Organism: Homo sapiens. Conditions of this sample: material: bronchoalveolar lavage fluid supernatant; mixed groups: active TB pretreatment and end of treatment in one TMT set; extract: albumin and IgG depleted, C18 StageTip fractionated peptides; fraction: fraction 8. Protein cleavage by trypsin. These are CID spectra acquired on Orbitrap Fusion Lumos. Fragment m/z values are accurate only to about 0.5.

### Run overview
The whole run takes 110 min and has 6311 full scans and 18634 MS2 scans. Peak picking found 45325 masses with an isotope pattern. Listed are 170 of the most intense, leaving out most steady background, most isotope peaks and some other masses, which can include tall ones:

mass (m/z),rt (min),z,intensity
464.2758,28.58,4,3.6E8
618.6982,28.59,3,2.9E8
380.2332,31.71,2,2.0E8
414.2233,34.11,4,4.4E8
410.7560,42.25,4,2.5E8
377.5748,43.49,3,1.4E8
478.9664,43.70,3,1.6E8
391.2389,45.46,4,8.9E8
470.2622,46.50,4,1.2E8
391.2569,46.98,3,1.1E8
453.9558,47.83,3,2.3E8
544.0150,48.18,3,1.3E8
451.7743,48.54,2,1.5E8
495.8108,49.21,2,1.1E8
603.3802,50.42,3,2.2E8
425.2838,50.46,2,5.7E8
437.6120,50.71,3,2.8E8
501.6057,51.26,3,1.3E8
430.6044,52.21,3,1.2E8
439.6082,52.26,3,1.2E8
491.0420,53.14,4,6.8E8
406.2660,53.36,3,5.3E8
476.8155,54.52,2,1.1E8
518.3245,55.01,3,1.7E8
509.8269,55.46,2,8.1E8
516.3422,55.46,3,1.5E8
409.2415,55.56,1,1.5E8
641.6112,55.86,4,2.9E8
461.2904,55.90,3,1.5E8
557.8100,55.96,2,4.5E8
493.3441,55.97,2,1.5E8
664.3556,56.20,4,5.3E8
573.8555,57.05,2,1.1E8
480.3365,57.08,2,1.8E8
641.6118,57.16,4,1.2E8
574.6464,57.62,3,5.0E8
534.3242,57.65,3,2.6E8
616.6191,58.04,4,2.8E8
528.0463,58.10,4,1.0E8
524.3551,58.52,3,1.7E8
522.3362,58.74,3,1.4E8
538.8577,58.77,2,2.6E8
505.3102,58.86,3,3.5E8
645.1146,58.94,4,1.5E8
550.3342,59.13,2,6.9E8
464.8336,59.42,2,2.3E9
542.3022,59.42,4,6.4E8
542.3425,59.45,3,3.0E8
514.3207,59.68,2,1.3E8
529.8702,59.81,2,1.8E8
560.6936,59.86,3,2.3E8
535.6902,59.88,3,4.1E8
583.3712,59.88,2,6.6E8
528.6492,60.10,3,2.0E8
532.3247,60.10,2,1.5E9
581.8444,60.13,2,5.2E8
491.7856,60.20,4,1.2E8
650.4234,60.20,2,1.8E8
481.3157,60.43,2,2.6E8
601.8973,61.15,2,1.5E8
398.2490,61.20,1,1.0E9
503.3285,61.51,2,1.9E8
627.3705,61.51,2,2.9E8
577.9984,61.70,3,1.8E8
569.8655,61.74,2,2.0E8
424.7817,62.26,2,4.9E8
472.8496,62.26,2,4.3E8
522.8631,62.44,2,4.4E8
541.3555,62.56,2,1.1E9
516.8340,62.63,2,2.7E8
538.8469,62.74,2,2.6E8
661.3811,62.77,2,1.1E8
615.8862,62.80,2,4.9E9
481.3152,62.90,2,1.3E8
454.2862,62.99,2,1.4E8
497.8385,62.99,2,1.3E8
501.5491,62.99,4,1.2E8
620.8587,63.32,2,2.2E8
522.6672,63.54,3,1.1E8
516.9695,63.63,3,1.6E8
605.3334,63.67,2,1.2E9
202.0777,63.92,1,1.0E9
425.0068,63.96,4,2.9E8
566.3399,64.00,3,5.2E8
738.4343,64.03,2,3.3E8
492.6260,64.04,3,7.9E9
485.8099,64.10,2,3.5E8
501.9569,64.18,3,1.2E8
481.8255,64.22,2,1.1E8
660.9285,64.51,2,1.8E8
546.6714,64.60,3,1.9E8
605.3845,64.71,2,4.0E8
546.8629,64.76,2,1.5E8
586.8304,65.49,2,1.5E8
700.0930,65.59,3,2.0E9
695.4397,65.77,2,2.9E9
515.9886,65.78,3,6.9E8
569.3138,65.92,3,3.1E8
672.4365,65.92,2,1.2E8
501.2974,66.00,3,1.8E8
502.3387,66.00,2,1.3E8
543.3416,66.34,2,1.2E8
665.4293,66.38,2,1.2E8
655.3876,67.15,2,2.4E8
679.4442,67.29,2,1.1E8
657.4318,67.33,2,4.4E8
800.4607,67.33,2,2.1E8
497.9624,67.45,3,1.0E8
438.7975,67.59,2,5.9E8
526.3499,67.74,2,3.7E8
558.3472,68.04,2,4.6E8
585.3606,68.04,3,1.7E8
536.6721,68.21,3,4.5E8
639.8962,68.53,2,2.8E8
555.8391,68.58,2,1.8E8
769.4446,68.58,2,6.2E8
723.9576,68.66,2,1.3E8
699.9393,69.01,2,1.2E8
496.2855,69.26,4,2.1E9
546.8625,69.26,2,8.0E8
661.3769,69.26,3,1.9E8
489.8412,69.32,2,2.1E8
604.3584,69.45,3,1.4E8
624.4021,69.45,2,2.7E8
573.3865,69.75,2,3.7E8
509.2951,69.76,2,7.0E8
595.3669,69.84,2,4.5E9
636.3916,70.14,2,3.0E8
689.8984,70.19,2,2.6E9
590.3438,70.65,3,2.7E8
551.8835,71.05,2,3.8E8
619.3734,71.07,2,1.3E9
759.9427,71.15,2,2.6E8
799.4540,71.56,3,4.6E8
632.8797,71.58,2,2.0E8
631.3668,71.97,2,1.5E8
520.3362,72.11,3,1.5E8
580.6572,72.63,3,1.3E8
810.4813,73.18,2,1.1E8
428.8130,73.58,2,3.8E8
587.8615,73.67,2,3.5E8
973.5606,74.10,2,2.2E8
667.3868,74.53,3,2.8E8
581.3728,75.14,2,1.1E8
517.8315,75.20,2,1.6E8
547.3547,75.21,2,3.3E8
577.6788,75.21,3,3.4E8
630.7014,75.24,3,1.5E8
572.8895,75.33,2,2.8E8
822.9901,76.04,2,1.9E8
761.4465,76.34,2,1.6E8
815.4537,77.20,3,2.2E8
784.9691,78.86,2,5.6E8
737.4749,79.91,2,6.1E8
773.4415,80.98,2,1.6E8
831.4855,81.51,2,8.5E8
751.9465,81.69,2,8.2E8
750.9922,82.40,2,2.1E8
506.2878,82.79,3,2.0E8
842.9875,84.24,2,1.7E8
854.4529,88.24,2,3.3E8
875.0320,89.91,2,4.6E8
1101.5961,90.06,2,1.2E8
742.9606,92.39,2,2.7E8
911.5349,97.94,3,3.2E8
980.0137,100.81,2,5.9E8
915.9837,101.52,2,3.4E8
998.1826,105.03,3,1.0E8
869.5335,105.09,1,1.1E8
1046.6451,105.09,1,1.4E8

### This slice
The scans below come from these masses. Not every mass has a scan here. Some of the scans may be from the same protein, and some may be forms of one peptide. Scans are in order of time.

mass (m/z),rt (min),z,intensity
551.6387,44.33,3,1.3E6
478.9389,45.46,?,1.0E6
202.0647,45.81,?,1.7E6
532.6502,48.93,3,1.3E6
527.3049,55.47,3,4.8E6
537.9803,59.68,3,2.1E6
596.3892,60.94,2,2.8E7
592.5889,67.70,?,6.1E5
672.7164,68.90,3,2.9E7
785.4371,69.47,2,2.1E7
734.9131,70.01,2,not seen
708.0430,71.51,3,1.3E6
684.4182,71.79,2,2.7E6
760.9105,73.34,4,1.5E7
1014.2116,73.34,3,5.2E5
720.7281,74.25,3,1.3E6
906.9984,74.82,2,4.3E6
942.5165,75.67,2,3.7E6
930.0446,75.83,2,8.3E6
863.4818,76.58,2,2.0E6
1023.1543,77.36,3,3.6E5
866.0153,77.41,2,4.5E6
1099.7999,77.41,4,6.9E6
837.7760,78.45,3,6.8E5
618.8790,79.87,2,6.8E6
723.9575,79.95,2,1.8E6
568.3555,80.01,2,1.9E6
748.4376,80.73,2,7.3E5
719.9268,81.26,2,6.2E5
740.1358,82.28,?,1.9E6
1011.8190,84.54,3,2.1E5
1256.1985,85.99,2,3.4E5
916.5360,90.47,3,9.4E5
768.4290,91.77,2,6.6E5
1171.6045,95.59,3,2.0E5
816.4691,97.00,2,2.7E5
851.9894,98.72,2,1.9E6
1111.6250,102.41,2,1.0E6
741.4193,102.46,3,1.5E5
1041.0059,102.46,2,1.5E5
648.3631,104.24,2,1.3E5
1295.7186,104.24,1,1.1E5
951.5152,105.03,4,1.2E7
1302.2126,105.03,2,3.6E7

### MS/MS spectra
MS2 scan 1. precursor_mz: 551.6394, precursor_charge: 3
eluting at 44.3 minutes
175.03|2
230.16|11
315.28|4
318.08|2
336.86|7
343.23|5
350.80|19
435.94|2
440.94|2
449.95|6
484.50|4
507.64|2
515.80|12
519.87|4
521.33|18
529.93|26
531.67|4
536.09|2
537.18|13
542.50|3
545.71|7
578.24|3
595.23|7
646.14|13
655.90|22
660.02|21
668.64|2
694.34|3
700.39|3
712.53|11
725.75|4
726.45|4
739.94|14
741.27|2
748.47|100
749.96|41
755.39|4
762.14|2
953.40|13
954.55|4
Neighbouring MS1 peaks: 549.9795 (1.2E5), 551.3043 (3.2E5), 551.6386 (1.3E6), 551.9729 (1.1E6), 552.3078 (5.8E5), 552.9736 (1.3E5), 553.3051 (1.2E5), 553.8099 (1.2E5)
Best candidate: [+229.1629]-IK[+229.1629]PTC[+57.0215]PYC[+57.0215]R
Conf.: confident
Marked peaks:
mz,ion
529.93,b5 2+
655.90,y8 2+
660.02,b7 2+
350.80,b2 2+
739.94,b8 2+
953.40,y7
545.71,parent-H2O 3+
595.23,y4
449.95,b4 2+
343.23,b1
954.55,y7 iso1
315.28,a1
755.39,y5
700.39,b2
318.08,y2-NH3
440.94,b4-H2O 2+
175.03,y1

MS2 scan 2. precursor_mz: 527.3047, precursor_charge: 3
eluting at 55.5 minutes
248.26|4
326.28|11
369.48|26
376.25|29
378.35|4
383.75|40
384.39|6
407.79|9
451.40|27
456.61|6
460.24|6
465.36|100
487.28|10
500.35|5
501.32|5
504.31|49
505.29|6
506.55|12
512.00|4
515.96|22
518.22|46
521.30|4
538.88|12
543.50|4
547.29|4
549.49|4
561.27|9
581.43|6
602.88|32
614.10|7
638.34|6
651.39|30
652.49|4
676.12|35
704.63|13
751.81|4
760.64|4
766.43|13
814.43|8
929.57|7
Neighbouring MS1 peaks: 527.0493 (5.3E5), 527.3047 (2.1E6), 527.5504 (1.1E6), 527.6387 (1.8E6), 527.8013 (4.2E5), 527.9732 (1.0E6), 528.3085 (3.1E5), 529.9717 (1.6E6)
Best candidate: [+229.1629]-HTLGQYFQK[+229.1629]
Conf.: confident
Marked peaks:
mz,ion
465.36,b6 2+
504.31,y2
383.75,b5 2+
602.88,b8 2+
651.39,y3
376.25,y1
766.43,b5
538.88,b7 2+
326.28,y3 2+
487.28,y2-NH3
407.79,y4 2+
814.43,y4
929.57,b6
581.43,b3
505.29,y2 iso1
638.34,b4
500.35,y6 2+
521.30,parent-H2O 3+
652.49,y3 iso1

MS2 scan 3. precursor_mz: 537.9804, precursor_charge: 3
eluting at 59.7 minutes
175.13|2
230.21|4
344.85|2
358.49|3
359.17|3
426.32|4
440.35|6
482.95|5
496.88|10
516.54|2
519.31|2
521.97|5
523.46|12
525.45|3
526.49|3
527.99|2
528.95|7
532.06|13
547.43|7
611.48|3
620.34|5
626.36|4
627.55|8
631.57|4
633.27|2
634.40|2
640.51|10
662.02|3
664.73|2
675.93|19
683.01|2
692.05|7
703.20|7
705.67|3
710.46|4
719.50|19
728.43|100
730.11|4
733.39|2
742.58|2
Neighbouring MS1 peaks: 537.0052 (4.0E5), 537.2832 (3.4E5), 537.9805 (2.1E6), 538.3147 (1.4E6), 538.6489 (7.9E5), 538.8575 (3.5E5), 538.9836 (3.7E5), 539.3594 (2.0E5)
Best candidate: [+229.1629]-EK[+229.1629]YLTWASR
Conf.: confident
Marked peaks:
mz,ion
675.93,b7 2+
719.50,b8 2+
532.06,parent-H2O 3+
496.88,b4 2+
640.51,b6 2+
627.55,y8 2+
547.43,b5 2+
620.34,y5
359.17,b1
733.39,y6
519.31,y4
175.13,y1

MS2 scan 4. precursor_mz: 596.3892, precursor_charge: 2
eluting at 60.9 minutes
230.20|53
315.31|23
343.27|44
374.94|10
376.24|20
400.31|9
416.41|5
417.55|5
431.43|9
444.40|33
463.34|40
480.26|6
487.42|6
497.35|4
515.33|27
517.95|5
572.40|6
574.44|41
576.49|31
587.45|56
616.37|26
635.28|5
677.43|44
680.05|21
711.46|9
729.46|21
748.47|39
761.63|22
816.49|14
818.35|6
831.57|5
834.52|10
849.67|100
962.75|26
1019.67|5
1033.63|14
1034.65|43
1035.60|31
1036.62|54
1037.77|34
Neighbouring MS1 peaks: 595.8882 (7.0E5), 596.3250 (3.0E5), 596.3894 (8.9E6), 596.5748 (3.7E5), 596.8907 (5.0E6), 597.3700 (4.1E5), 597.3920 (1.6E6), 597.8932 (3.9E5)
Best candidate: [+229.1629]-LTATLSK[+229.1629]
Conf.: confident
Marked peaks:
mz,ion
849.67,y6
587.45,parent-H2O 2+
677.43,y4
343.27,b1
463.34,y2
748.47,y5
444.40,b2
576.49,y3
515.33,b3
616.37,b4
315.31,a1
729.46,b5
376.24,y1
816.49,b6
374.94,y5 2+
711.46,b5-H2O
487.42,a3
831.57,y6-H2O
497.35,b3-H2O

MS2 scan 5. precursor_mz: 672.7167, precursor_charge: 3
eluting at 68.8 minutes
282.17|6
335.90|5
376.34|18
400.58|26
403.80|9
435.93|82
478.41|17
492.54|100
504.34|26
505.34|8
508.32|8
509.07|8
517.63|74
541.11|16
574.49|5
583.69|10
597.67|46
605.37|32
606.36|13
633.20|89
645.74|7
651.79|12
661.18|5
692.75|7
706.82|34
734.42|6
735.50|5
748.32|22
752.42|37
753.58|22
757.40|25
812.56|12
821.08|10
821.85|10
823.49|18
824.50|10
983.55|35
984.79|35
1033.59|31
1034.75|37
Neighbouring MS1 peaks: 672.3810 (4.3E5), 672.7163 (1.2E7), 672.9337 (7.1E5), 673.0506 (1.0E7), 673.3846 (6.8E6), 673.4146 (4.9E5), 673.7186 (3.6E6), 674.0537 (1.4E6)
Best candidate: [+229.1629]-M[+15.9949]VGHEALPLAFTQK[+229.1629]
Conf.: probable
Marked peaks:
mz,ion
492.54,b7 2+
633.20,b10 2+
435.93,b6 2+
517.63,y7 2+
597.67,b9 2+
752.42,y4
983.55,b7
706.82,b11 2+
605.37,y3
1033.59,y7
504.34,y2
757.40,b12 2+
753.58,y4 iso1
823.49,y5
376.34,y1
541.11,b8 2+
606.36,y3 iso1
824.50,y5 iso1
821.08,b13 2+
508.32,y7-H2O 2+ or y12-H2O 3+
734.42,y4-H2O
335.90,b4 2+

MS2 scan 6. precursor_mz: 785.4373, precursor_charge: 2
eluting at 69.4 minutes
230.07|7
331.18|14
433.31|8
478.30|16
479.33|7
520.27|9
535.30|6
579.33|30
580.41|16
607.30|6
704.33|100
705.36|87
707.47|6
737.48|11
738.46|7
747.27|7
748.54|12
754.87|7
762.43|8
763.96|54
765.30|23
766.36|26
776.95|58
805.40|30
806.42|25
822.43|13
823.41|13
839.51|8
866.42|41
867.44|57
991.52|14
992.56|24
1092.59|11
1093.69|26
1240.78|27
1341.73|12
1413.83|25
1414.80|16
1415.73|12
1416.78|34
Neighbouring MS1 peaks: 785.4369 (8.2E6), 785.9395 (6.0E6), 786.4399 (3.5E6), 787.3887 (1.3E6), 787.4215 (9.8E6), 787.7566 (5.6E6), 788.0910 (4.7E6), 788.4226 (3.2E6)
Best candidate: [+229.1629]-TFTWTPSSGK[+229.1629]
Conf.: confident
Marked peaks:
mz,ion
704.33,y5
866.42,b5
579.33,b3
805.40,y6
765.30,b4
478.30,b2
991.52,y7
331.18,b1
1092.59,y8
737.48,a4
520.27,y3
433.31,y2
747.27,b4-H2O
607.30,y4

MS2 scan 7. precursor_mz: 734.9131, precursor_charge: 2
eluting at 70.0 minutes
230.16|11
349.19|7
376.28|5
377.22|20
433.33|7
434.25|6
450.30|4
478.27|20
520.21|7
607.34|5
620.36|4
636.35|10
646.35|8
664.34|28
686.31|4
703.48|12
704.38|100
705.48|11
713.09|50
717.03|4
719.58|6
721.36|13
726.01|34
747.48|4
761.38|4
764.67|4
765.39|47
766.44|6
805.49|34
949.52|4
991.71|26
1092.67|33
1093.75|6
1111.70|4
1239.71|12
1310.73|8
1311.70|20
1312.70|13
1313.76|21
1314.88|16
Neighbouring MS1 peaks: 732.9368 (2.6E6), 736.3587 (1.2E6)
Against scan 6, the neutral mass is about 101.05 Da lighter. Shared peaks include scan 6's y2, y3, y4, y5, y6, y7 and y8. Moved by the same mass: that scan's b2 to 377.22 (b1 here), b3 to 478.27 (b2 here), b4 to 664.34 (b3 here), b5 to 765.39 (b4 here).
Best candidate: [+229.1629]-FTWTPSSGK[+229.1629]
Conf.: confident
Marked peaks:
mz,ion
704.38,y5
765.39,b4
805.49,y6
726.01,parent-H2O 2+
1092.67,y8
664.34,b3
991.71,y7
478.27,b2
377.22,b1
705.48,y5 iso1
636.35,a3
646.35,b3-H2O
349.19,a1
520.21,y3
433.33,y2
766.44,b4 iso1
1093.75,y8 iso1
607.34,y4
376.28,y1
949.52,b6
747.48,b4-H2O
450.30,a2
686.31,y5-H2O

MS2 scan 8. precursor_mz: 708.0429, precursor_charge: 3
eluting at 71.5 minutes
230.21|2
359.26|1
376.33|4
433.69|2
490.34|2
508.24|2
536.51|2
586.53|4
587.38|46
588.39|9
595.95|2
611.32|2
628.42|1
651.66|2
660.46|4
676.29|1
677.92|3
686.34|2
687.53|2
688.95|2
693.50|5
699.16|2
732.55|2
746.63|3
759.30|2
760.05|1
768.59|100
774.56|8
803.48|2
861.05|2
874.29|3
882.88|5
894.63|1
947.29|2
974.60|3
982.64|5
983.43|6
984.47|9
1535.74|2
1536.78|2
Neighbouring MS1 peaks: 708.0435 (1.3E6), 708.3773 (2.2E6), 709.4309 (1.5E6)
Best candidate: [+229.1629]-ELRPWC[+57.0215]FTTDPNK[+229.1629]
Conf.: confident
Marked peaks:
mz,ion
768.59,b10 2+
587.38,y3
588.39,y3 iso1
882.88,y12 2+
376.33,y1
660.46,b8 2+
1535.74,b10
490.34,y2
1536.78,b10 iso1
628.42,b3

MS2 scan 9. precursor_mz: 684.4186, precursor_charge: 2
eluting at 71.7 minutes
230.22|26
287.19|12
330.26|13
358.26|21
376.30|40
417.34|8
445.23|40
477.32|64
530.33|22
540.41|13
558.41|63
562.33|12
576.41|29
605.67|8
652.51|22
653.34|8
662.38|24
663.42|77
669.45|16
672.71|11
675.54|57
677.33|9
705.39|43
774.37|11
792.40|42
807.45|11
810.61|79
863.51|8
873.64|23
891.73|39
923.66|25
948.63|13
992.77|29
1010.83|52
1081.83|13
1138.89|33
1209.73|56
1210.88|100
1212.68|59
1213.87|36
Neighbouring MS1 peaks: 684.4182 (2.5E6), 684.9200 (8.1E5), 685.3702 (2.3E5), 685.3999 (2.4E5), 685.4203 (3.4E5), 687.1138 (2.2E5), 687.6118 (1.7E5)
Best candidate: [+229.1629]-GASLFSVTK[+229.1629]
Conf.: confident
Marked peaks:
mz,ion
810.61,y5
663.42,y4
477.32,y2
558.41,b4
675.54,parent-H2O 2+
1010.83,y7
705.39,b5
792.40,b6
445.23,b3
376.30,y1
891.73,b7
576.41,y3
992.77,b8 or y7-H2O
923.66,y6
873.64,b7-H2O
530.33,a4
358.26,b2
330.26,a2
1081.83,y8
540.41,b4-H2O
287.19,b1
774.37,b6-H2O
863.51,a7
417.34,a3

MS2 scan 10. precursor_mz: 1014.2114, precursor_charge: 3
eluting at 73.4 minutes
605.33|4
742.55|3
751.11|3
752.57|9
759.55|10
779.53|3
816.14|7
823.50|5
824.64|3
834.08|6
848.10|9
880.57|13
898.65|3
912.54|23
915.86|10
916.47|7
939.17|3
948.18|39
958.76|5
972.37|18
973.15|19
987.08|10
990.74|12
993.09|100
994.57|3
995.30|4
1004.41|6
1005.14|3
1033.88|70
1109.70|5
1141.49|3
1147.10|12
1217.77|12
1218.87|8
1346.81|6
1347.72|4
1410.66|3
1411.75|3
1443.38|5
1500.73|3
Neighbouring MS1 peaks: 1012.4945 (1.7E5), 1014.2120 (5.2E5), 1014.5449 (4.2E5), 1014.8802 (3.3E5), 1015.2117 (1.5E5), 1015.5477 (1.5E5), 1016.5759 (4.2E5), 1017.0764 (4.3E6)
Against scan 5, the neutral mass is about 1024.48 Da heavier. Shared peaks include scan 5's y3, y4, y5 and y7. Moved by the same mass, divided by the ion's charge: scan 5's b4 2+ to 848.10 (b11 2+ here), b6 2+ to 948.18 (b13 2+ here), b9 2+ to 1109.70 (b16 2+ here).
Best candidate: [+229.1629]-K[+229.1629]GDTFSC[+57.0215]M[+15.9949]VGHEALPLAFTQK[+229.1629]
Conf.: confident
Marked peaks:
mz,ion
1033.88,y7
948.18,b13 2+
912.54,b12 2+
1217.77,y9
990.74,b5-NH3
759.55,b3
848.10,b11 2+
752.57,y4
1346.81,y10
823.50,y5
1109.70,b16 2+
1347.72,y10 iso1
605.33,y3
1500.73,b9
779.53,b10 2+
751.11,b9 2+
939.17,b13-H2O 2+
824.64,y5 iso1
1141.49,y18 2+

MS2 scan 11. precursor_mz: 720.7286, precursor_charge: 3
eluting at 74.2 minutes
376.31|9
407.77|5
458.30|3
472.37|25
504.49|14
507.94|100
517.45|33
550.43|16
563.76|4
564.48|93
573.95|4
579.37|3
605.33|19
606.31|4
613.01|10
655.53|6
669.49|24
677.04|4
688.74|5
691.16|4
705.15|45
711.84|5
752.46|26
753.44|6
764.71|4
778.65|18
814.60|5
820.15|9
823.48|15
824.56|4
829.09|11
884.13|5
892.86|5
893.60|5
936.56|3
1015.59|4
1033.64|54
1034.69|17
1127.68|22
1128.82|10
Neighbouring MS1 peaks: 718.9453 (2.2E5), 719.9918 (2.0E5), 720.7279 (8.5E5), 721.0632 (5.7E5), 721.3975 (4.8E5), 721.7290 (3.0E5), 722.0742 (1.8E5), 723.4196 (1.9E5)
Relative to scan 5, this peptide measures about 144.04 Da heavier. Recurring here: that scan's y1, y2, y3, y4, y5, y7 and y7 2+. Moved by the same mass, divided by the ion's charge: scan 5's b4 2+ to 407.77 (b5 2+ here), b6 2+ to 507.94 (b7 2+ here), b7 to 1127.68 (b8 here), b7 2+ to 564.48 (b8 2+ here), b8 2+ to 613.01 (b9 2+ here).
Best candidate: [+229.1629]-C[+57.0215]MVGHEALPLAFTQK[+229.1629]
Conf.: confident
Marked peaks:
mz,ion
507.94,b7 2+
564.48,b8 2+
1033.64,y7
705.15,b11 2+
517.45,y7 2+
752.46,y4
472.37,b6 2+
669.49,b10 2+
1127.68,b8
605.33,y3
778.65,b12 2+
1034.69,y7 iso1
823.48,y5
504.49,y2
829.09,b13 2+
613.01,b9 2+
1128.82,b8 iso1
376.31,y1
820.15,b13-H2O 2+
753.44,y4 iso1
407.77,b5 2+
884.13,b14-H2O 2+
573.95,y8 2+
606.31,y3 iso1
1015.59,y7-H2O
824.56,y5 iso1
936.56,y6

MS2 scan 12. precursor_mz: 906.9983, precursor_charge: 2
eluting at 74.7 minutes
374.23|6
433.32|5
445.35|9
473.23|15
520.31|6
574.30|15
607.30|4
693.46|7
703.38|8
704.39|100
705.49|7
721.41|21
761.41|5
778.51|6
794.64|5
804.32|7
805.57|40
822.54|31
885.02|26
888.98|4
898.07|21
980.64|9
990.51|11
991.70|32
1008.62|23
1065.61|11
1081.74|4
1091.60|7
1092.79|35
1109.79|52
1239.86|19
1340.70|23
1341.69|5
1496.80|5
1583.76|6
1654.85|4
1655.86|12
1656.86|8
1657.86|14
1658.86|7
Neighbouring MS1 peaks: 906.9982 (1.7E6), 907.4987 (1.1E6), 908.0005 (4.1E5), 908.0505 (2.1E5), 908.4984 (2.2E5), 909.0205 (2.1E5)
Against scan 6, the neutral mass is about 243.12 Da heavier. Recurring here: scan 6's y2, y3, y4, y5, y6, y7 and y8. Moved by the same mass: that scan's b1 to 574.30 (b4 here), b2 to 721.41 (b5 here), b3 to 822.54 (b6 here), b4 to 1008.62 (b7 here), b5 to 1109.79 (b8 here).
Best candidate: [+229.1629]-SGVTFTWTPSSGK[+229.1629]
Conf.: confident
Marked peaks:
mz,ion
704.39,y5
1109.79,b8
805.57,y6
1092.79,y8
991.70,y7
822.54,b6
1340.70,y10
1008.62,b7
898.07,parent-H2O 2+
721.41,b5
1239.86,y9
574.30,b4
473.23,b3
990.51,b7-H2O
445.35,a3
980.64,a7
703.38,b5-H2O
693.46,a5
705.49,y5 iso1
1091.60,b8-H2O
374.23,b2
520.31,y3
433.32,y2
1341.69,y10 iso1
1496.80,y12
794.64,a6
607.30,y4
1081.74,a8

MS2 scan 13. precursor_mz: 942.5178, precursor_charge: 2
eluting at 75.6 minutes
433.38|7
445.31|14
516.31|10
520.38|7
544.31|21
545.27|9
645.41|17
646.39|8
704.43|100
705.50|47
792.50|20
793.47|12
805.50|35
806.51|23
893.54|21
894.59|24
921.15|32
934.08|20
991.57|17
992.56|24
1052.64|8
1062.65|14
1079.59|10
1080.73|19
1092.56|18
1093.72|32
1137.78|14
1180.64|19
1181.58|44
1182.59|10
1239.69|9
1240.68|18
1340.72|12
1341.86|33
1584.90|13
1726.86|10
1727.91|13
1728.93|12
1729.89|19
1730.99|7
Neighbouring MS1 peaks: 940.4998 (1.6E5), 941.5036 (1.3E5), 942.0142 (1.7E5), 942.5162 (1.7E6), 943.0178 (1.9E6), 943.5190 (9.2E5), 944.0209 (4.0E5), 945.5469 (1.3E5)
Compared with scan 12, the neutral mass is about 71.04 Da heavier. The peaks in common include that scan's y2, y3, y5, y6, y7, y8, y9 and y10. Moved by the same mass: that scan's b2 to 445.31 (b3 here), b3 to 544.31 (b4 here), b4 to 645.41 (b5 here), b5 to 792.50 (b6 here), b6 to 893.54 (b7 here).
Best candidate: [+229.1629]-ASGVTFTWTPSSGK[+229.1629]
Conf.: confident
Marked peaks:
mz,ion
704.43,y5
705.50,y5 iso1
805.50,y6
806.51,y6 iso1
893.54,b7
544.31,b4
792.50,b6
1180.64,b9
1092.56,y8
645.41,b5
991.57,y7
445.31,b3
1340.72,y10
793.47,b6 iso1
1079.59,b8
516.31,a4
1239.69,y9
545.27,b4 iso1
646.39,b5 iso1
520.38,y3
433.38,y2

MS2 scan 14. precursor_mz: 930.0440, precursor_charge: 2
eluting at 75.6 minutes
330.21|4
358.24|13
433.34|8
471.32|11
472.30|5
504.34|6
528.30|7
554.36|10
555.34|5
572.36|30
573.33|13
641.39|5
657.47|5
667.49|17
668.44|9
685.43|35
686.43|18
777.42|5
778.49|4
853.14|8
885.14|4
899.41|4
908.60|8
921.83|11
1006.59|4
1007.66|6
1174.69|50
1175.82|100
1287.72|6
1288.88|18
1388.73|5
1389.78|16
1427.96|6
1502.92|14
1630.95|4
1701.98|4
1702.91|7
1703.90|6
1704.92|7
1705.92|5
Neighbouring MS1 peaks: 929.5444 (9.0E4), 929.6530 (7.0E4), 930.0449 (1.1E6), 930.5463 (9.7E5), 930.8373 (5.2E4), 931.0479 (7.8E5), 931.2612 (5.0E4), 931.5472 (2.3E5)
Best candidate: [+229.1629]-QLTLPATQC[+57.0215]LAGK[+229.1629]
Conf.: confident
Marked peaks:
mz,ion
1174.69,y9
685.43,b4
572.36,b3
686.43,b4 iso1
667.49,b4-H2O
573.33,b3 iso1
358.24,b1
471.32,b2
921.83,parent-NH3 2+
554.36,b3-H2O
433.34,y2
1287.72,y10
504.34,y3
777.42,y5
657.47,a4
1388.73,y11
472.30,b2 iso1
1006.59,y7
330.21,a1

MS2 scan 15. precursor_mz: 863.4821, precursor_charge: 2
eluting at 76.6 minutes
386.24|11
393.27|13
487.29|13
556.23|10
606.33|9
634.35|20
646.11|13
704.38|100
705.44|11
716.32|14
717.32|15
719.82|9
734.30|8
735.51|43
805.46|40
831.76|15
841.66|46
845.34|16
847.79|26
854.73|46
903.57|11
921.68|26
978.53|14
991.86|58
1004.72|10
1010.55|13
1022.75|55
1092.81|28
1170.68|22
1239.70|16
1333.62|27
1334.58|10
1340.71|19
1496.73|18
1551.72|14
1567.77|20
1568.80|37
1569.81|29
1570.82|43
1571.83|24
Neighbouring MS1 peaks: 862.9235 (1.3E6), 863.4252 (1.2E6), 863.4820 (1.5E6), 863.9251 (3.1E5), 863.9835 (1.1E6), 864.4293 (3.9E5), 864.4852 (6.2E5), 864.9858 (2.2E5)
Against scan 12, the neutral mass is about 87.03 Da lighter. Recurring here: scan 12's y5, y6, y7, y8, y9 and y10. Moved by the same mass: that scan's b3 to 386.24 (b2 here), b4 to 487.29 (b3 here), b5 to 634.35 (b4 here), b6 to 735.51 (b5 here), b7 to 921.68 (b6 here).
Best candidate: [+229.1629]-GVTFTWTPSSGK[+229.1629]
Conf.: confident
Marked peaks:
mz,ion
704.38,y5
991.86,y7
1022.75,b7
854.73,parent-H2O 2+
735.51,b5
805.46,y6
1092.81,y8
921.68,b6
634.35,b4
1340.71,y10
1239.70,y9
717.32,b5-H2O
487.29,b3
903.57,b6-H2O
386.24,b2
705.44,y5 iso1
1004.72,b7-H2O
606.33,a4

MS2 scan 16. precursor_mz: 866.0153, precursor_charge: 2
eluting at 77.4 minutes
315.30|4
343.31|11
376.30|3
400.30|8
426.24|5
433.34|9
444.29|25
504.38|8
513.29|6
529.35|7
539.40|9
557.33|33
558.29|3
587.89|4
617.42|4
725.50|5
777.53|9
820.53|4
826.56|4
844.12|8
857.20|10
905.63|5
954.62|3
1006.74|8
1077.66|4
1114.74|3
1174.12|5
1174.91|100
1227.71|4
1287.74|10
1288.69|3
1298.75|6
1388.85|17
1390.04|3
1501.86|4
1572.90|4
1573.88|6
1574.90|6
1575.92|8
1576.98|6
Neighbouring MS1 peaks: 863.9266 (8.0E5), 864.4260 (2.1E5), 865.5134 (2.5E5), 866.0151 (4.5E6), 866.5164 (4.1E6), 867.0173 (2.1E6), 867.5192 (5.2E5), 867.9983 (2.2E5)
Against scan 14, the neutral mass is about 128.06 Da lighter. Shared peaks include scan 14's y2, y3, y5, y7, y9, y10 and y11. Moved by the same mass: scan 14's b2 to 343.31 (b1 here), b3 to 444.29 (b2 here), b4 to 557.33 (b3 here).
Best candidate: [+229.1629]-LTLPATQC[+57.0215]LAGK[+229.1629]
Conf.: confident
Marked peaks:
mz,ion
1174.91,y9
557.33,b3
444.29,b2
1388.85,y11
343.31,b1
857.20,parent-H2O 2+
1287.74,y10
539.40,b3-H2O
777.53,y5
433.34,y2
1006.74,y7
504.38,y3
529.35,a3
1298.75,b10
426.24,b2-H2O
905.63,y6
725.50,b5
587.89,y9 2+
617.42,y4
1077.66,y8
826.56,b6
315.30,a1
1227.71,b9
1114.74,b8
954.62,b7
1390.04,y11 iso1
1288.69,y10 iso1
376.30,y1
558.29,b3 iso1

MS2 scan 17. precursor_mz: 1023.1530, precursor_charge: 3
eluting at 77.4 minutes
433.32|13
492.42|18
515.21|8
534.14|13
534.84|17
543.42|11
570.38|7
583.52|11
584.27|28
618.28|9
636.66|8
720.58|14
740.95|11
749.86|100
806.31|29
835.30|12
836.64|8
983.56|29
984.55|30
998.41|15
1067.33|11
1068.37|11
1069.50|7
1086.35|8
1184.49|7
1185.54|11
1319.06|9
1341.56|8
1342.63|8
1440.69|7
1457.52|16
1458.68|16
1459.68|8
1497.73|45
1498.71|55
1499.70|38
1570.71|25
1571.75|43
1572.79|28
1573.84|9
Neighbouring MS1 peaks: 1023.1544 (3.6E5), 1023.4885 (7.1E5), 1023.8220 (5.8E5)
Best candidate: [+229.1629]-DLC[+57.0215]GC[+57.0215]YSVSSVLPGC[+57.0215]AEPW[+15.9949]NHGK[+229.1629]
Conf.: unlikely
Runners-up: [+229.1629]-DLC[+57.0215]GC[+57.0215]YSVSSVLPGC[+57.0215]AEP[+15.9949]WNHGK[+229.1629] [unlikely]
Too few site-determining ions to place the modification firmly.
Marked peaks, taking the likeliest candidate:
mz,ion
749.86,y11 2+
1497.73,y11
806.31,y12 2+
983.56,y6
1570.71,b12
492.42,y6 2+
1458.68,b11 iso1
1457.52,b11
998.41,b6
720.58,b11-H2O 2+
433.32,y2
835.30,b5
543.42,b7 2+
1068.37,b7-NH3
618.28,b3
1341.56,b10-NH3
1342.63,b10-NH3 iso1
570.38,y3
1184.49,b8
1069.50,b7-NH3 iso1

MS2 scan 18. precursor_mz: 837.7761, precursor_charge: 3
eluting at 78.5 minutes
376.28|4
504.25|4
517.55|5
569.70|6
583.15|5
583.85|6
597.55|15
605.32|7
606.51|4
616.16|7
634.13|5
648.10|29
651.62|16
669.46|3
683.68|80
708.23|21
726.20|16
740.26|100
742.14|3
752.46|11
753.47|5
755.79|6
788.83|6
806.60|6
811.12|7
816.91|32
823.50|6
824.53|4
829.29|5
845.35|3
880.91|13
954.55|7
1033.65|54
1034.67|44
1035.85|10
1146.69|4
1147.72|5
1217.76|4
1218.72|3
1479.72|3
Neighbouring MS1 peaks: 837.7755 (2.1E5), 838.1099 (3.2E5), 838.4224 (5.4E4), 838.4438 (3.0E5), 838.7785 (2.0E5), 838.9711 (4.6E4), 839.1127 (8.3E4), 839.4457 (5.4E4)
Compared with scan 5, the neutral mass is about 495.18 Da heavier. Shared peaks include that scan's y1, y2, y3, y4, y5, y7 and y7 2+. Shifted by that mass, divided by the ion's charge: scan 5's b6 2+ to 683.68 (b10 2+ here), b7 2+ to 740.26 (b11 2+ here), b10 2+ to 880.91 (b14 2+ here).
Best candidate: [+229.1629]-TFSC[+57.0215]M[+15.9949]VGHEALPLAFTQK[+229.1629]
Conf.: probable
Marked peaks:
mz,ion
740.26,b11 2+
683.68,b10 2+
1033.65,y7
1034.67,y7 iso1
648.10,b9 2+
708.23,b4-NH3
880.91,b14 2+
752.46,y4
605.32,y3
823.50,y5
806.60,y5-NH3
517.55,y7 2+
753.47,y4 iso1
1146.69,y8
606.51,y3 iso1
824.53,y5 iso1
1217.76,y9
504.25,y2
376.28,y1
1218.72,y9 iso1

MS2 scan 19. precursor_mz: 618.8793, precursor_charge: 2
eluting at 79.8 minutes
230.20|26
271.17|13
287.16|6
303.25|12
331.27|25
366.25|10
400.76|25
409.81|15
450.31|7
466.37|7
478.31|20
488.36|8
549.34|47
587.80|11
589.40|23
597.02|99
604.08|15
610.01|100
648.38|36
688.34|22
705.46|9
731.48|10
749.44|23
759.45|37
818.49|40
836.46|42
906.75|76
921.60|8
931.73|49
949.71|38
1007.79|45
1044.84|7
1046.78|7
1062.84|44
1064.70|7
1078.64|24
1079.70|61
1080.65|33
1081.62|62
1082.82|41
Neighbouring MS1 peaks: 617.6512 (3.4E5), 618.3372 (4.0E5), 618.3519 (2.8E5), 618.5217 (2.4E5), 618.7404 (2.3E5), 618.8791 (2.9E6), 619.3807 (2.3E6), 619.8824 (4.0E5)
Best candidate: [+229.1629]-TFAVTSILR
Conf.: confident
Marked peaks:
mz,ion
610.01,parent-H2O 2+
906.75,y8
549.34,b3
836.46,b6
818.49,b6-H2O
949.71,b7
759.45,y7
648.38,b4
331.27,b1
589.40,y5
749.44,b5
688.34,y6
478.31,b2
271.17,y2-NH3
303.25,a1
731.48,b5-H2O
921.60,a7
488.36,y4
1044.84,b8-H2O
450.31,a2

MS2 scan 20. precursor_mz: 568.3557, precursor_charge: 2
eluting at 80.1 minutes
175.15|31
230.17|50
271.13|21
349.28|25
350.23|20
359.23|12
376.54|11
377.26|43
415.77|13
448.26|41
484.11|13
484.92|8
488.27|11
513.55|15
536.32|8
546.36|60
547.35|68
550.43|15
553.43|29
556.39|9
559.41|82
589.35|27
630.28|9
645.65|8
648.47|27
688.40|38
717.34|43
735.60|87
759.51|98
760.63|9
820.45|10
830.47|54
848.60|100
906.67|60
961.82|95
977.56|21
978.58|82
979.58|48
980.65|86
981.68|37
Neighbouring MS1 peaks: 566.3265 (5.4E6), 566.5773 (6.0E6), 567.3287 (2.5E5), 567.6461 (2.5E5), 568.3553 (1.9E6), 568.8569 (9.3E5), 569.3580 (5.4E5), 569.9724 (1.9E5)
Compared with scan 19, the neutral mass is about 101.05 Da lighter. Recurring here: scan 19's y4, y5, y6 and y7. Moved by the same mass: that scan's b2 to 377.26 (b1 here), b3 to 448.26 (b2 here), b4 to 547.35 (b3 here), b5 to 648.47 (b4 here), b6 to 735.60 (b5 here).
Best candidate: [+229.1629]-FAVTSILR
Conf.: confident
Marked peaks:
mz,ion
848.60,b6
759.51,y7
735.60,b5
559.41,parent-H2O 2+
547.35,b3
377.26,b1
448.26,b2
688.40,y6
175.15,y1
648.47,b4
589.35,y5
349.28,a1
271.13,y2-NH3
488.27,y4
760.63,y7 iso1

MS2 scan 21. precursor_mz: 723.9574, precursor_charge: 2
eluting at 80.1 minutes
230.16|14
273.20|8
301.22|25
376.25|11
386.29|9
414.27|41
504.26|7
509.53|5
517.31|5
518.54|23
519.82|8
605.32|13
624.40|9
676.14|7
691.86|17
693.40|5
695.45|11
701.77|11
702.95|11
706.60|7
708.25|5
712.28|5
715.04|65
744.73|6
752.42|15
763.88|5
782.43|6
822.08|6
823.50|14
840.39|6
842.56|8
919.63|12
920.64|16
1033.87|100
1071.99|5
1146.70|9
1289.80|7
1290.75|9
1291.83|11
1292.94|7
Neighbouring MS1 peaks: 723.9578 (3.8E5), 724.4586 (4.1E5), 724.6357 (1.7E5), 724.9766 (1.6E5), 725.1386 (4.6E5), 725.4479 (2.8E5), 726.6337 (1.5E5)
Compared with scan 11, this peptide measures about 713.26 Da lighter. Recurring here: scan 11's y1, y2, y3, y4, y5 and y7 2+. Moved by the same mass: that scan's b8 to 414.27 (b2 here).
Best candidate: [+229.1629]-ALPLAFTQK[+229.1629]
Conf.: confident
Marked peaks:
mz,ion
715.04,parent-H2O 2+
414.27,b2
301.22,b1
752.42,y4
823.50,y5
605.32,y3
695.45,b5
376.25,y1
1146.70,y8
624.40,b4
386.29,a2
273.20,a1
842.56,b6
504.26,y2
517.31,y7 2+

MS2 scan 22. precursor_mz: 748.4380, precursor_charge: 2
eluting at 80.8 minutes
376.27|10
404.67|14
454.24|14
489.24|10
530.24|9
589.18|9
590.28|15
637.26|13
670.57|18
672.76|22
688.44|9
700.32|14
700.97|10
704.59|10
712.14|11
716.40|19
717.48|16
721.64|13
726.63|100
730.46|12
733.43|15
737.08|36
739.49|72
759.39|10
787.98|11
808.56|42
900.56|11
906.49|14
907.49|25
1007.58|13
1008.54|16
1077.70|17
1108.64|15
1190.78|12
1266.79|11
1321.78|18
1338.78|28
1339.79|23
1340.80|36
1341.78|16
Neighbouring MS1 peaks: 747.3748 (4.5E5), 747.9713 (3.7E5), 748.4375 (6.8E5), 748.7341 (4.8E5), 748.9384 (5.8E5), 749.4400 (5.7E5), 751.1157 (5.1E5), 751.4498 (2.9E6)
Relative to scan 19, the neutral mass is about 259.12 Da heavier. Recurring here: that scan's y6, y7 and y8. Shifted by that mass: scan 19's b1 to 590.28 (b4 here), b3 to 808.56 (b6 here), b4 to 907.49 (b7 here), b5 to 1008.54 (b8 here).
Best candidate: [+229.1629]-GTTTFAVTSILR
Conf.: confident
Marked peaks:
mz,ion
739.49,parent-H2O 2+
808.56,b6
907.49,b7
1321.78,b11
1008.54,b8
590.28,b4
1108.64,y10
906.49,y8
1007.58,y9
489.24,b3
759.39,y7
688.44,y6

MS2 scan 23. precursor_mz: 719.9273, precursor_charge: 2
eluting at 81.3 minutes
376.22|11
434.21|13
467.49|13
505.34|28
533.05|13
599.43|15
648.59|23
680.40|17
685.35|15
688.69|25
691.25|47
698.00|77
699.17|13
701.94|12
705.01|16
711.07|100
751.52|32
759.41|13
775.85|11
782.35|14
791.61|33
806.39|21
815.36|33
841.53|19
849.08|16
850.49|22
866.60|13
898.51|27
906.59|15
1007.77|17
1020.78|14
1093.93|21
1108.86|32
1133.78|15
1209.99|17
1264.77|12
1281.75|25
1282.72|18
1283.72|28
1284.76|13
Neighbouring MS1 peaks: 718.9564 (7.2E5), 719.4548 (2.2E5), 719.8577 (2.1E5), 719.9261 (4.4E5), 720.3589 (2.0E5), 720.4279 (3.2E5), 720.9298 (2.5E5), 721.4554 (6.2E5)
Compared with scan 22, the neutral mass is about 57.02 Da lighter. Recurring here: that scan's y6, y7, y8, y9 and y10. Shifted by that mass: scan 22's b6 to 751.52 (b5 here), b7 to 850.49 (b6 here), b11 to 1264.77 (b10 here).
Best candidate: [+229.1629]-TTTFAVTSILR
Conf.: confident
Marked peaks:
mz,ion
711.07,parent-H2O 2+
751.52,b5
1108.86,y10
505.34,a3
688.69,y6
850.49,b6
680.40,b4
1007.77,y9
1133.78,b9-H2O
906.59,y8
1020.78,b8-H2O
759.41,y7
1264.77,b10

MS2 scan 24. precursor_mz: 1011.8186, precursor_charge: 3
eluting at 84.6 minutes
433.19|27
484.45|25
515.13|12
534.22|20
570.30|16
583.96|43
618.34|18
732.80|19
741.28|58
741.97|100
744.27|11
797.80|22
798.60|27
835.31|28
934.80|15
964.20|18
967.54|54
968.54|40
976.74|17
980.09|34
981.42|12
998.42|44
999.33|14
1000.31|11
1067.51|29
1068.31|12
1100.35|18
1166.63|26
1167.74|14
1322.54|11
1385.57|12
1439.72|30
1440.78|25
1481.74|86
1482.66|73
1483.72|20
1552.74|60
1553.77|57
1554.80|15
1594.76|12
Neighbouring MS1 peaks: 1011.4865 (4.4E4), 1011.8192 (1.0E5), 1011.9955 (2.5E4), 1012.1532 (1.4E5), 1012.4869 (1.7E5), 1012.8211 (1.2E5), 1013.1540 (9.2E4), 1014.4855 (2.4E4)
Best candidate: [+229.1629]-DLC[+57.0215]GC[+57.0215]YS[-18.0106]VSSVLPGC[+57.0215]AEPWNHGK[+229.1629]
Conf.: likely
Marked peaks:
mz,ion
1481.74,y11
1482.66,y11 iso1
1552.74,b12
741.28,y11 2+
1553.77,b12 iso1
967.54,y6
998.42,b6
583.96,b8 2+
968.54,y6 iso1
1439.72,b11
1067.51,b7
835.31,b5
433.19,y2
1166.63,b8 or b19-H2O 2+
484.45,y6 2+
1440.78,b11 iso1
797.80,y12 2+
534.22,b7 2+
1100.35,y18 2+
618.34,b3
570.30,y3
934.80,y15 2+
999.33,b6 iso1
1594.76,y12
1322.54,b10-H2O

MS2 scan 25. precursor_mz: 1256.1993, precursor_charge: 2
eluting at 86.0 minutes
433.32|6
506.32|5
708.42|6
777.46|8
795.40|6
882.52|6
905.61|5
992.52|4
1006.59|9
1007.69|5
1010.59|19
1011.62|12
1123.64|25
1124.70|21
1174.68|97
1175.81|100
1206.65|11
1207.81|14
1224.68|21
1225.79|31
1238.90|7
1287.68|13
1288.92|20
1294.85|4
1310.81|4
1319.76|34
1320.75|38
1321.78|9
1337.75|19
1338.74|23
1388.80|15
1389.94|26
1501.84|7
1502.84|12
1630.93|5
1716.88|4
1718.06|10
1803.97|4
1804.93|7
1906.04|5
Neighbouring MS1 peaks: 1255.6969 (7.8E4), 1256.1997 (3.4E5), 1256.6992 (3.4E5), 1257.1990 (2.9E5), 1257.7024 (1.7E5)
Against scan 14, this peptide measures about 652.31 Da heavier. Shared peaks include that scan's y2, y7, y9, y10 and y11. Shifted by that mass: that scan's b1 to 1010.59 (b7 here), b2 to 1123.64 (b8 here), b3 to 1224.68 (b9 here), b4 to 1337.75 (b10 here).
Best candidate: [+229.1629]-LYTTSSQLTLPATQC[+57.0215]LAGK[+229.1629]
Conf.: confident
Marked peaks:
mz,ion
1174.68,y9
1320.75,b10-NH3
1319.76,b10-H2O
1123.64,b8
1224.68,b9
1124.70,b8 iso1
1337.75,b10
1010.59,b7
1388.80,y11
1287.68,y10
1011.62,b7 iso1
1206.65,b9-H2O
1718.06,b14-NH3
1006.59,y7
1321.78,b10-NH3 iso1
1501.84,y12
433.32,y2
708.42,b4
882.52,b6
795.40,b5
1007.69,y7 iso1
506.32,b2
905.61,y6
992.52,b7-H2O
1803.97,y15

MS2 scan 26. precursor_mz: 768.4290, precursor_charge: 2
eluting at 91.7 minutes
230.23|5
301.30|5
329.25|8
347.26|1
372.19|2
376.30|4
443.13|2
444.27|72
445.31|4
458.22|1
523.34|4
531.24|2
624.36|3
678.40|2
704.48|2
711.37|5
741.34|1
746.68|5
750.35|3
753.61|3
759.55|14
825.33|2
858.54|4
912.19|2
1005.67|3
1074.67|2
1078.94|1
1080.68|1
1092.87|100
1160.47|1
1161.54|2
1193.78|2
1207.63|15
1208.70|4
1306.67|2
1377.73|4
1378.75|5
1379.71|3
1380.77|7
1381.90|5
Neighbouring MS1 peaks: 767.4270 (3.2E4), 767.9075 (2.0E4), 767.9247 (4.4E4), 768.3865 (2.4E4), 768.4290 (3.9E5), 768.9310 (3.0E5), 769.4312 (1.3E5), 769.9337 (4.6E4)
Best candidate: [+229.1629]-VN[+0.9840]SFFSTFK[+229.1629]
Conf.: confident
Marked peaks:
mz,ion
444.27,b2
1207.63,y8
759.55,parent-H2O 2+
329.25,b1
711.37,y4
301.30,a1
858.54,y5
376.30,y1
523.34,y2
1208.70,y8 iso1
445.31,b2 iso1
1005.67,y6
624.36,y3
825.33,b5
1074.67,y7-H2O
678.40,b4

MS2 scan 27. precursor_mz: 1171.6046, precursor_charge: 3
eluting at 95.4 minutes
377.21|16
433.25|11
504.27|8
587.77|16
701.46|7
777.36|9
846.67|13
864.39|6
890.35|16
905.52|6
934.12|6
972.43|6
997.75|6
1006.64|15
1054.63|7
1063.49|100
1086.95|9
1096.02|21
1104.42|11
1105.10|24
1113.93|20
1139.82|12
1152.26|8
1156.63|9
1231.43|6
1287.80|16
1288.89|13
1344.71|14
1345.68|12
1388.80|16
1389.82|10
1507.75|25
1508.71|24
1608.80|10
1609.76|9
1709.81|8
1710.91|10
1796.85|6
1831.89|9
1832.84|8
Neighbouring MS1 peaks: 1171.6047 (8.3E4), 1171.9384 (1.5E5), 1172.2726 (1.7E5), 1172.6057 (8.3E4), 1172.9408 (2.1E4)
Against scan 25, this peptide measures about 1001.41 Da heavier. The peaks in common include that scan's y2, y6, y10 and y11. Moved by the same mass: scan 25's b2 to 1507.75 (b12 here), b4 to 1709.81 (b14 here), b5 to 1796.85 (b15 here).
Best candidate: [+229.1629]-FPPSQDASGDLYTTSSQLTLPATQC[+57.0215]LAGK[+229.1629]
Conf.: confident
Marked peaks:
mz,ion
1063.49,b18 2+
1507.75,b12
1508.71,b12 iso1
1113.93,b19 2+
1287.80,y10
377.21,b1
587.77,y9 2+
1388.80,y11
1006.64,y7 or b17 2+
1344.71,b11
1288.89,y10 iso1
846.67,b14-H2O 2+
1345.68,b11 iso1
433.25,y2
1389.82,y11 iso1
1608.80,b13
1710.91,b14 iso1
1156.63,y9-H2O
777.36,y5
1609.76,b13 iso1
504.27,y3
1709.81,b14
1796.85,b15
905.52,y6
997.75,b17-H2O 2+
972.43,b7
1231.43,b10

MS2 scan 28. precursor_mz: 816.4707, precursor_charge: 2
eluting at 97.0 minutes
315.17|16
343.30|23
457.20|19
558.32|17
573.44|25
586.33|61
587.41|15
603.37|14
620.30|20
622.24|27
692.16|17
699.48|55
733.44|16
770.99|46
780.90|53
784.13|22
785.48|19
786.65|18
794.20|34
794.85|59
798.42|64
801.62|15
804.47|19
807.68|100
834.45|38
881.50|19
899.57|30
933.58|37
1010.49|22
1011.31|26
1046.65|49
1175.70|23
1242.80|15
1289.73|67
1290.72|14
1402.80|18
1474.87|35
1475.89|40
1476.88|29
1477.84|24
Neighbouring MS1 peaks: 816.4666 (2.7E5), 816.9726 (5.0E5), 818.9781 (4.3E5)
Best candidate: [+229.1629]-LNELVTLTC[+57.0215]LAR
Conf.: confident
Marked peaks:
mz,ion
807.68,parent-H2O 2+
1289.73,y11
798.42,b5
586.33,b3
699.48,b4
1046.65,y9
834.45,y7
933.58,y8
899.57,b6
1175.70,y10
343.30,b1
620.30,y5
457.20,b2
881.50,b6-H2O
558.32,a3
733.44,y6
315.17,a1
587.41,b3 iso1
603.37,y5-NH3
1290.72,y11 iso1

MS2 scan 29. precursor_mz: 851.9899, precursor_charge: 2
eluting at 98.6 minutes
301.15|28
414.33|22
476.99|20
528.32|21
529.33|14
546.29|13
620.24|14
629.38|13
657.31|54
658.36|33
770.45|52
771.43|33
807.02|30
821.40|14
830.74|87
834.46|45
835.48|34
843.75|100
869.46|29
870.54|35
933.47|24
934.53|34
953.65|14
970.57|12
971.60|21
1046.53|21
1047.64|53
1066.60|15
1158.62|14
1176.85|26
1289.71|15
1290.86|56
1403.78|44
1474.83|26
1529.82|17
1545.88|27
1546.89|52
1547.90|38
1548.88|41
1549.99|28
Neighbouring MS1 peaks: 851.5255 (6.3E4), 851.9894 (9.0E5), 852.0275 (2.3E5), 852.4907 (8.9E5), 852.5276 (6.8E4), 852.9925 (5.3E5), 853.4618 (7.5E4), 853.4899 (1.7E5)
Against scan 28, the neutral mass is about 71.04 Da heavier. The peaks in common include that scan's y5, y7, y8, y9 and y11. Shifted by that mass: that scan's b1 to 414.33 (b2 here), b2 to 528.32 (b3 here), b3 to 657.31 (b4 here), b4 to 770.45 (b5 here), b5 to 869.46 (b6 here).
Best candidate: [+229.1629]-ALNELVTLTC[+57.0215]LAR
Conf.: confident
Marked peaks:
mz,ion
843.75,parent-NH3 2+
657.31,b4
770.45,b5
834.46,y7
771.43,b5 iso1
869.46,b6
301.15,b1
933.47,y8
414.33,b2
1046.53,y9
528.32,b3
1289.71,y11
1066.60,b8-NH3
620.24,y5
1158.62,y10-NH3
629.38,a4
970.57,b7

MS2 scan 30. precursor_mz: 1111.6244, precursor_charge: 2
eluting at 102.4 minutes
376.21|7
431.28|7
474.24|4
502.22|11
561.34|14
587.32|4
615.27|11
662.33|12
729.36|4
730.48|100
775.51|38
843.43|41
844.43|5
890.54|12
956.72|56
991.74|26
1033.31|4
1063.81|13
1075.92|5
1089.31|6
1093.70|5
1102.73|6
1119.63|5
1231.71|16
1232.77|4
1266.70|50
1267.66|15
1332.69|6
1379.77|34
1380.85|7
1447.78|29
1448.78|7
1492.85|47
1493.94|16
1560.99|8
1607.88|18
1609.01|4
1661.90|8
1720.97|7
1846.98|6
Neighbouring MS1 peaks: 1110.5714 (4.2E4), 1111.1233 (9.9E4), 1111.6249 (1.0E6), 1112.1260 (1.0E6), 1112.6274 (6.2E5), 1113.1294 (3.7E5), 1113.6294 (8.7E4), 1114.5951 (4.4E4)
Best candidate: [+229.1629]-SNALDIIFQTDLTGQK[+229.1629]
Conf.: confident
Marked peaks:
mz,ion
730.48,b5
956.72,b7
1266.70,y9
1492.85,y11
843.43,b6
775.51,y5
1379.77,y10
1447.78,b11
991.74,y7
1607.88,y12
1231.71,b9
1493.94,y11 iso1
1267.66,y9 iso1
561.34,y3
890.54,y6
662.33,y4
502.22,b3
615.27,b4
1661.90,b13
1560.99,b12
1448.78,b11 iso1
1380.85,y10 iso1
431.28,b2
376.21,y1
1720.97,y13
1846.98,b15
1332.69,b10
1119.63,y8
844.43,b6 iso1
1609.01,y12 iso1
474.24,a3
1232.77,b9 iso1
587.32,a4

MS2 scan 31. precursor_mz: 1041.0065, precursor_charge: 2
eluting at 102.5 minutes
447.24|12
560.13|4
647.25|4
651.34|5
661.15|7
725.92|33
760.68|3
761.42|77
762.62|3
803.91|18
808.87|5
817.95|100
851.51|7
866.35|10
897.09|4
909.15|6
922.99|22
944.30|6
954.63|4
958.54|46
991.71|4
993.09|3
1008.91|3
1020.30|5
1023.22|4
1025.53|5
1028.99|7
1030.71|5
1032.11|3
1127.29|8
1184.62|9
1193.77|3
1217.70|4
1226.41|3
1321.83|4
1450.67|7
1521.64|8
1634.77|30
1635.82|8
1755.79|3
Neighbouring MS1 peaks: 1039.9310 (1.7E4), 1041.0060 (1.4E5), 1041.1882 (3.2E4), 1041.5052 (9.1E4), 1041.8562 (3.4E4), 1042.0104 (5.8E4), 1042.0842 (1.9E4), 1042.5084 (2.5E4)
Best candidate: [+229.1629]-GDTFSC[+57.0215]MVGHEALPLAF
Conf.: confident
Marked peaks:
mz,ion
817.95,b13 2+
761.42,b12 2+
958.54,b16 2+
725.92,b11 2+
1634.77,b13
922.99,b15 2+
447.24,y4
866.35,b14 2+
1184.62,y11
1635.82,b13 iso1
1521.64,b12
1450.67,b11
954.63,y9
1032.11,parent-H2O 2+

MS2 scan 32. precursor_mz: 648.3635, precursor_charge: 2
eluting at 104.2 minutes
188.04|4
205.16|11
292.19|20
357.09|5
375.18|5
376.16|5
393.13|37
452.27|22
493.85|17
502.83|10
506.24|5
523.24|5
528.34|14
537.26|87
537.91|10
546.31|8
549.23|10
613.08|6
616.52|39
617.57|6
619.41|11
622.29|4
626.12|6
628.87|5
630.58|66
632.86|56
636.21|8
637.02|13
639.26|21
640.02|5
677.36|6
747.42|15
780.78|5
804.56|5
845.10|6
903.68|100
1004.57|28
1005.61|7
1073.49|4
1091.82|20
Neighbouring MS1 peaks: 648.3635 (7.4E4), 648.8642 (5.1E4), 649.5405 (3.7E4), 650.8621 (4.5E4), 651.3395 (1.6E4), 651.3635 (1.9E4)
Best candidate: [+229.1629]-YILQGVTSW
Conf.: confident
Marked peaks:
mz,ion
903.68,y8 or b6
393.13,y3 or b1
1004.57,b7
639.26,parent-H2O 2+
1091.82,b8
292.19,y2
747.42,b4
205.16,y1
619.41,b3
549.23,y5
1005.61,b7 iso1
677.36,y6
506.24,b2
376.16,y3-NH3
804.56,b5
375.18,y3-H2O
188.04,y1-NH3
1073.49,b8-H2O

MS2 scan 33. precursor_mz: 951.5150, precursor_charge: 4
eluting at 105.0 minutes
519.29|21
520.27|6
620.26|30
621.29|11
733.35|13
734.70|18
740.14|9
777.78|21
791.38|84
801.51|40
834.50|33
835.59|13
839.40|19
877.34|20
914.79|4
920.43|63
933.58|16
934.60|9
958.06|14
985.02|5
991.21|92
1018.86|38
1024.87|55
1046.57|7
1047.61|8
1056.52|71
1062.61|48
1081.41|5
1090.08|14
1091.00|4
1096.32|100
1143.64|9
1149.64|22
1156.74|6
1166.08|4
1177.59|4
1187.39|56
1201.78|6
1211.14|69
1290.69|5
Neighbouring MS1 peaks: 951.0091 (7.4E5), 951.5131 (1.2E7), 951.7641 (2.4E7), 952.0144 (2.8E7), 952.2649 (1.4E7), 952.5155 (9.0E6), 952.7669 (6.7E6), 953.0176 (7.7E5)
Compared with scan 29, the neutral mass is about 2100.07 Da heavier. The peaks in common include that scan's y5, y7, y8 and y9.
Best candidate: [+229.1629]-SGNTFRPEVHLLPPPSEELALNELVTLTC[+57.0215]LAR
Conf.: probable
Marked peaks:
mz,ion
791.38,b12 2+
801.51,b20 3+
834.50,y7
620.26,y5
519.29,y4
777.78,b19 3+
839.40,b13 2+
734.70,b11 2+
933.58,y8
733.35,y6
835.59,y7 iso1
621.29,y5 iso1
740.14,b18 3+
934.60,y8 iso1
1046.57,y9
520.27,y4 iso1
1156.74,b19-H2O 2+

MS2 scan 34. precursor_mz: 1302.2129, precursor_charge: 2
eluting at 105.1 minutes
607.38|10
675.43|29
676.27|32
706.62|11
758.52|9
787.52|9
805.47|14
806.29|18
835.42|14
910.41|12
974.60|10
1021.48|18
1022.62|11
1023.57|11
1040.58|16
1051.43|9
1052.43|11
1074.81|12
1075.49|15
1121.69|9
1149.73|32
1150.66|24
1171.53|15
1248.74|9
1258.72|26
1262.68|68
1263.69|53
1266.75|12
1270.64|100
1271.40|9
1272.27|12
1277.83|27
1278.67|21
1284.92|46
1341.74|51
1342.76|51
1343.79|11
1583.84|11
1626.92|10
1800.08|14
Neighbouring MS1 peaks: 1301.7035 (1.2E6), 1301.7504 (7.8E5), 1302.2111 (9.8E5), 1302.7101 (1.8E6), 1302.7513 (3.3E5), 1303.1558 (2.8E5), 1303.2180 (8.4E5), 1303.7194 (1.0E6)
Best candidate: [+229.1629]-DVYVVTDQIPVFVTM[+15.9949]FQK[+229.1629]
Conf.: probable
Marked peaks:
mz,ion
1262.68,b9
1263.69,b9 iso1
1341.74,y9
1342.76,y9 iso1
1149.73,b8
1150.66,b8 iso1
1021.48,b7
805.47,b5
1022.62,b7 iso1
607.38,b3
787.52,b5-H2O

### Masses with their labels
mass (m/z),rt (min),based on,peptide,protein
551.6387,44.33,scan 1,[+229.1629]-IK[+229.1629]PTC[+57.0215]PYC[+57.0215]R,GLRX
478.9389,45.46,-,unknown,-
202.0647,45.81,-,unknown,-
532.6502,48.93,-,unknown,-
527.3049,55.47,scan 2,[+229.1629]-HTLGQYFQK[+229.1629],GPNMB
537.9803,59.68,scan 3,[+229.1629]-EK[+229.1629]YLTWASR,IGHA1 (or a close relative)
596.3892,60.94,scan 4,[+229.1629]-LTATLSK[+229.1629],IGHA1
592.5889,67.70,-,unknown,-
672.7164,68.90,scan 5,[+229.1629]-M[+15.9949]VGHEALPLAFTQK[+229.1629],IGHA1 (or a close relative)
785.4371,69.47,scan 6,[+229.1629]-TFTWTPSSGK[+229.1629],IGHA1 (or a close relative)
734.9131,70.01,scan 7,[+229.1629]-FTWTPSSGK[+229.1629],IGHA1 (or a close relative)
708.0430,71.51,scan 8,[+229.1629]-ELRPWC[+57.0215]FTTDPNK[+229.1629],PLG
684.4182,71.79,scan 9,[+229.1629]-GASLFSVTK[+229.1629],PLG (or a close relative)
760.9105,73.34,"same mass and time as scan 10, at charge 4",[+229.1629]-K[+229.1629]GDTFSC[+57.0215]M[+15.9949]VGHEALPLAFTQK[+229.1629],IGHA1
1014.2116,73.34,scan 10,[+229.1629]-K[+229.1629]GDTFSC[+57.0215]M[+15.9949]VGHEALPLAFTQK[+229.1629],IGHA1
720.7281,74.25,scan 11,[+229.1629]-C[+57.0215]MVGHEALPLAFTQK[+229.1629],IGHA1 (or a close relative)
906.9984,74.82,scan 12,[+229.1629]-SGVTFTWTPSSGK[+229.1629],IGHA1
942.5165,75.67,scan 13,[+229.1629]-ASGVTFTWTPSSGK[+229.1629],IGHA1
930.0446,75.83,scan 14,[+229.1629]-QLTLPATQC[+57.0215]LAGK[+229.1629],IGHA1
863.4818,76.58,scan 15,[+229.1629]-GVTFTWTPSSGK[+229.1629],IGHA1
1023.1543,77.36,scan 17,[+229.1629]-DLC[+57.0215]GC[+57.0215]YSVSSVLPGC[+57.0215]AEPW[+15.9949]NHGK[+229.1629] (only a guess),"IGHA1, if the peptide is right"
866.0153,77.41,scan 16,[+229.1629]-LTLPATQC[+57.0215]LAGK[+229.1629],IGHA1
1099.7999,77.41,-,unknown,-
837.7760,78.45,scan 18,[+229.1629]-TFSC[+57.0215]M[+15.9949]VGHEALPLAFTQK[+229.1629],IGHA1 (or a close relative)
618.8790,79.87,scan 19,[+229.1629]-TFAVTSILR,IGHA1
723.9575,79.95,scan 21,[+229.1629]-ALPLAFTQK[+229.1629],IGHA1 (or a close relative)
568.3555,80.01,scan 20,[+229.1629]-FAVTSILR,IGHA1
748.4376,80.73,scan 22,[+229.1629]-GTTTFAVTSILR,IGHA1
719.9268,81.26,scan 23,[+229.1629]-TTTFAVTSILR,IGHA1
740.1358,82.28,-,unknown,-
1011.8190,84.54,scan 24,[+229.1629]-DLC[+57.0215]GC[+57.0215]YS[-18.0106]VSSVLPGC[+57.0215]AEPWNHGK[+229.1629] (uncertain),"IGHA1, if the peptide is right"
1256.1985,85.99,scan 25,[+229.1629]-LYTTSSQLTLPATQC[+57.0215]LAGK[+229.1629],IGHA1
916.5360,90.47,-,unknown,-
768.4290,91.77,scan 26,[+229.1629]-VN[+0.9840]SFFSTFK[+229.1629],APOA4
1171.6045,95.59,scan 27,[+229.1629]-FPPSQDASGDLYTTSSQLTLPATQC[+57.0215]LAGK[+229.1629],IGHA1
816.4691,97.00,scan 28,[+229.1629]-LNELVTLTC[+57.0215]LAR,IGHA1 (or a close relative)
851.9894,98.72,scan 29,[+229.1629]-ALNELVTLTC[+57.0215]LAR,IGHA1 (or a close relative)
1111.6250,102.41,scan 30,[+229.1629]-SNALDIIFQTDLTGQK[+229.1629],C1S
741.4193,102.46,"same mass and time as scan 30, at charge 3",[+229.1629]-SNALDIIFQTDLTGQK[+229.1629],C1S
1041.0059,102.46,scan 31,[+229.1629]-GDTFSC[+57.0215]MVGHEALPLAF,IGHA1
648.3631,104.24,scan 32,[+229.1629]-YILQGVTSW,PLG (or a close relative)
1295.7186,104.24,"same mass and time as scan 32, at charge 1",[+229.1629]-YILQGVTSW,PLG (or a close relative)
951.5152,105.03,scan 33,[+229.1629]-SGNTFRPEVHLLPPPSEELALNELVTLTC[+57.0215]LAR,IGHA1 (or a close relative)
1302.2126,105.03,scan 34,[+229.1629]-DVYVVTDQIPVFVTM[+15.9949]FQK[+229.1629],GPNMB

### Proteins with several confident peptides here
- Scans 2 and 34: 2 peptides of Transmembrane glycoprotein NMB (GPNMB, Q14956). These scans cover residues 178-186 and 228-245 of its 572 residues.
- Scans 3, 4, 5, 6, 7, 10, 11, 12, 13, 14, 15, 16, 18, 19, 20, 21, 22, 23, 25, 27, 28, 29, 31 and 33: 24 peptides of Immunoglobulin heavy constant alpha 1 (IGHA1, P01876). These scans cover residues 53-81, 155-168, 215-253, 274-282, 288-299 and 307-327 of its 398 residues. 10 of the peptides could also come from a close relative. Scans 17 and 24 may belong here too.
- Scans 8, 9 and 32: 3 peptides of Plasminogen (PLG, P00747). These scans cover residues 30-38, 240-252 and 772-780 of its 810 residues. 2 of the peptides could also come from a close relative.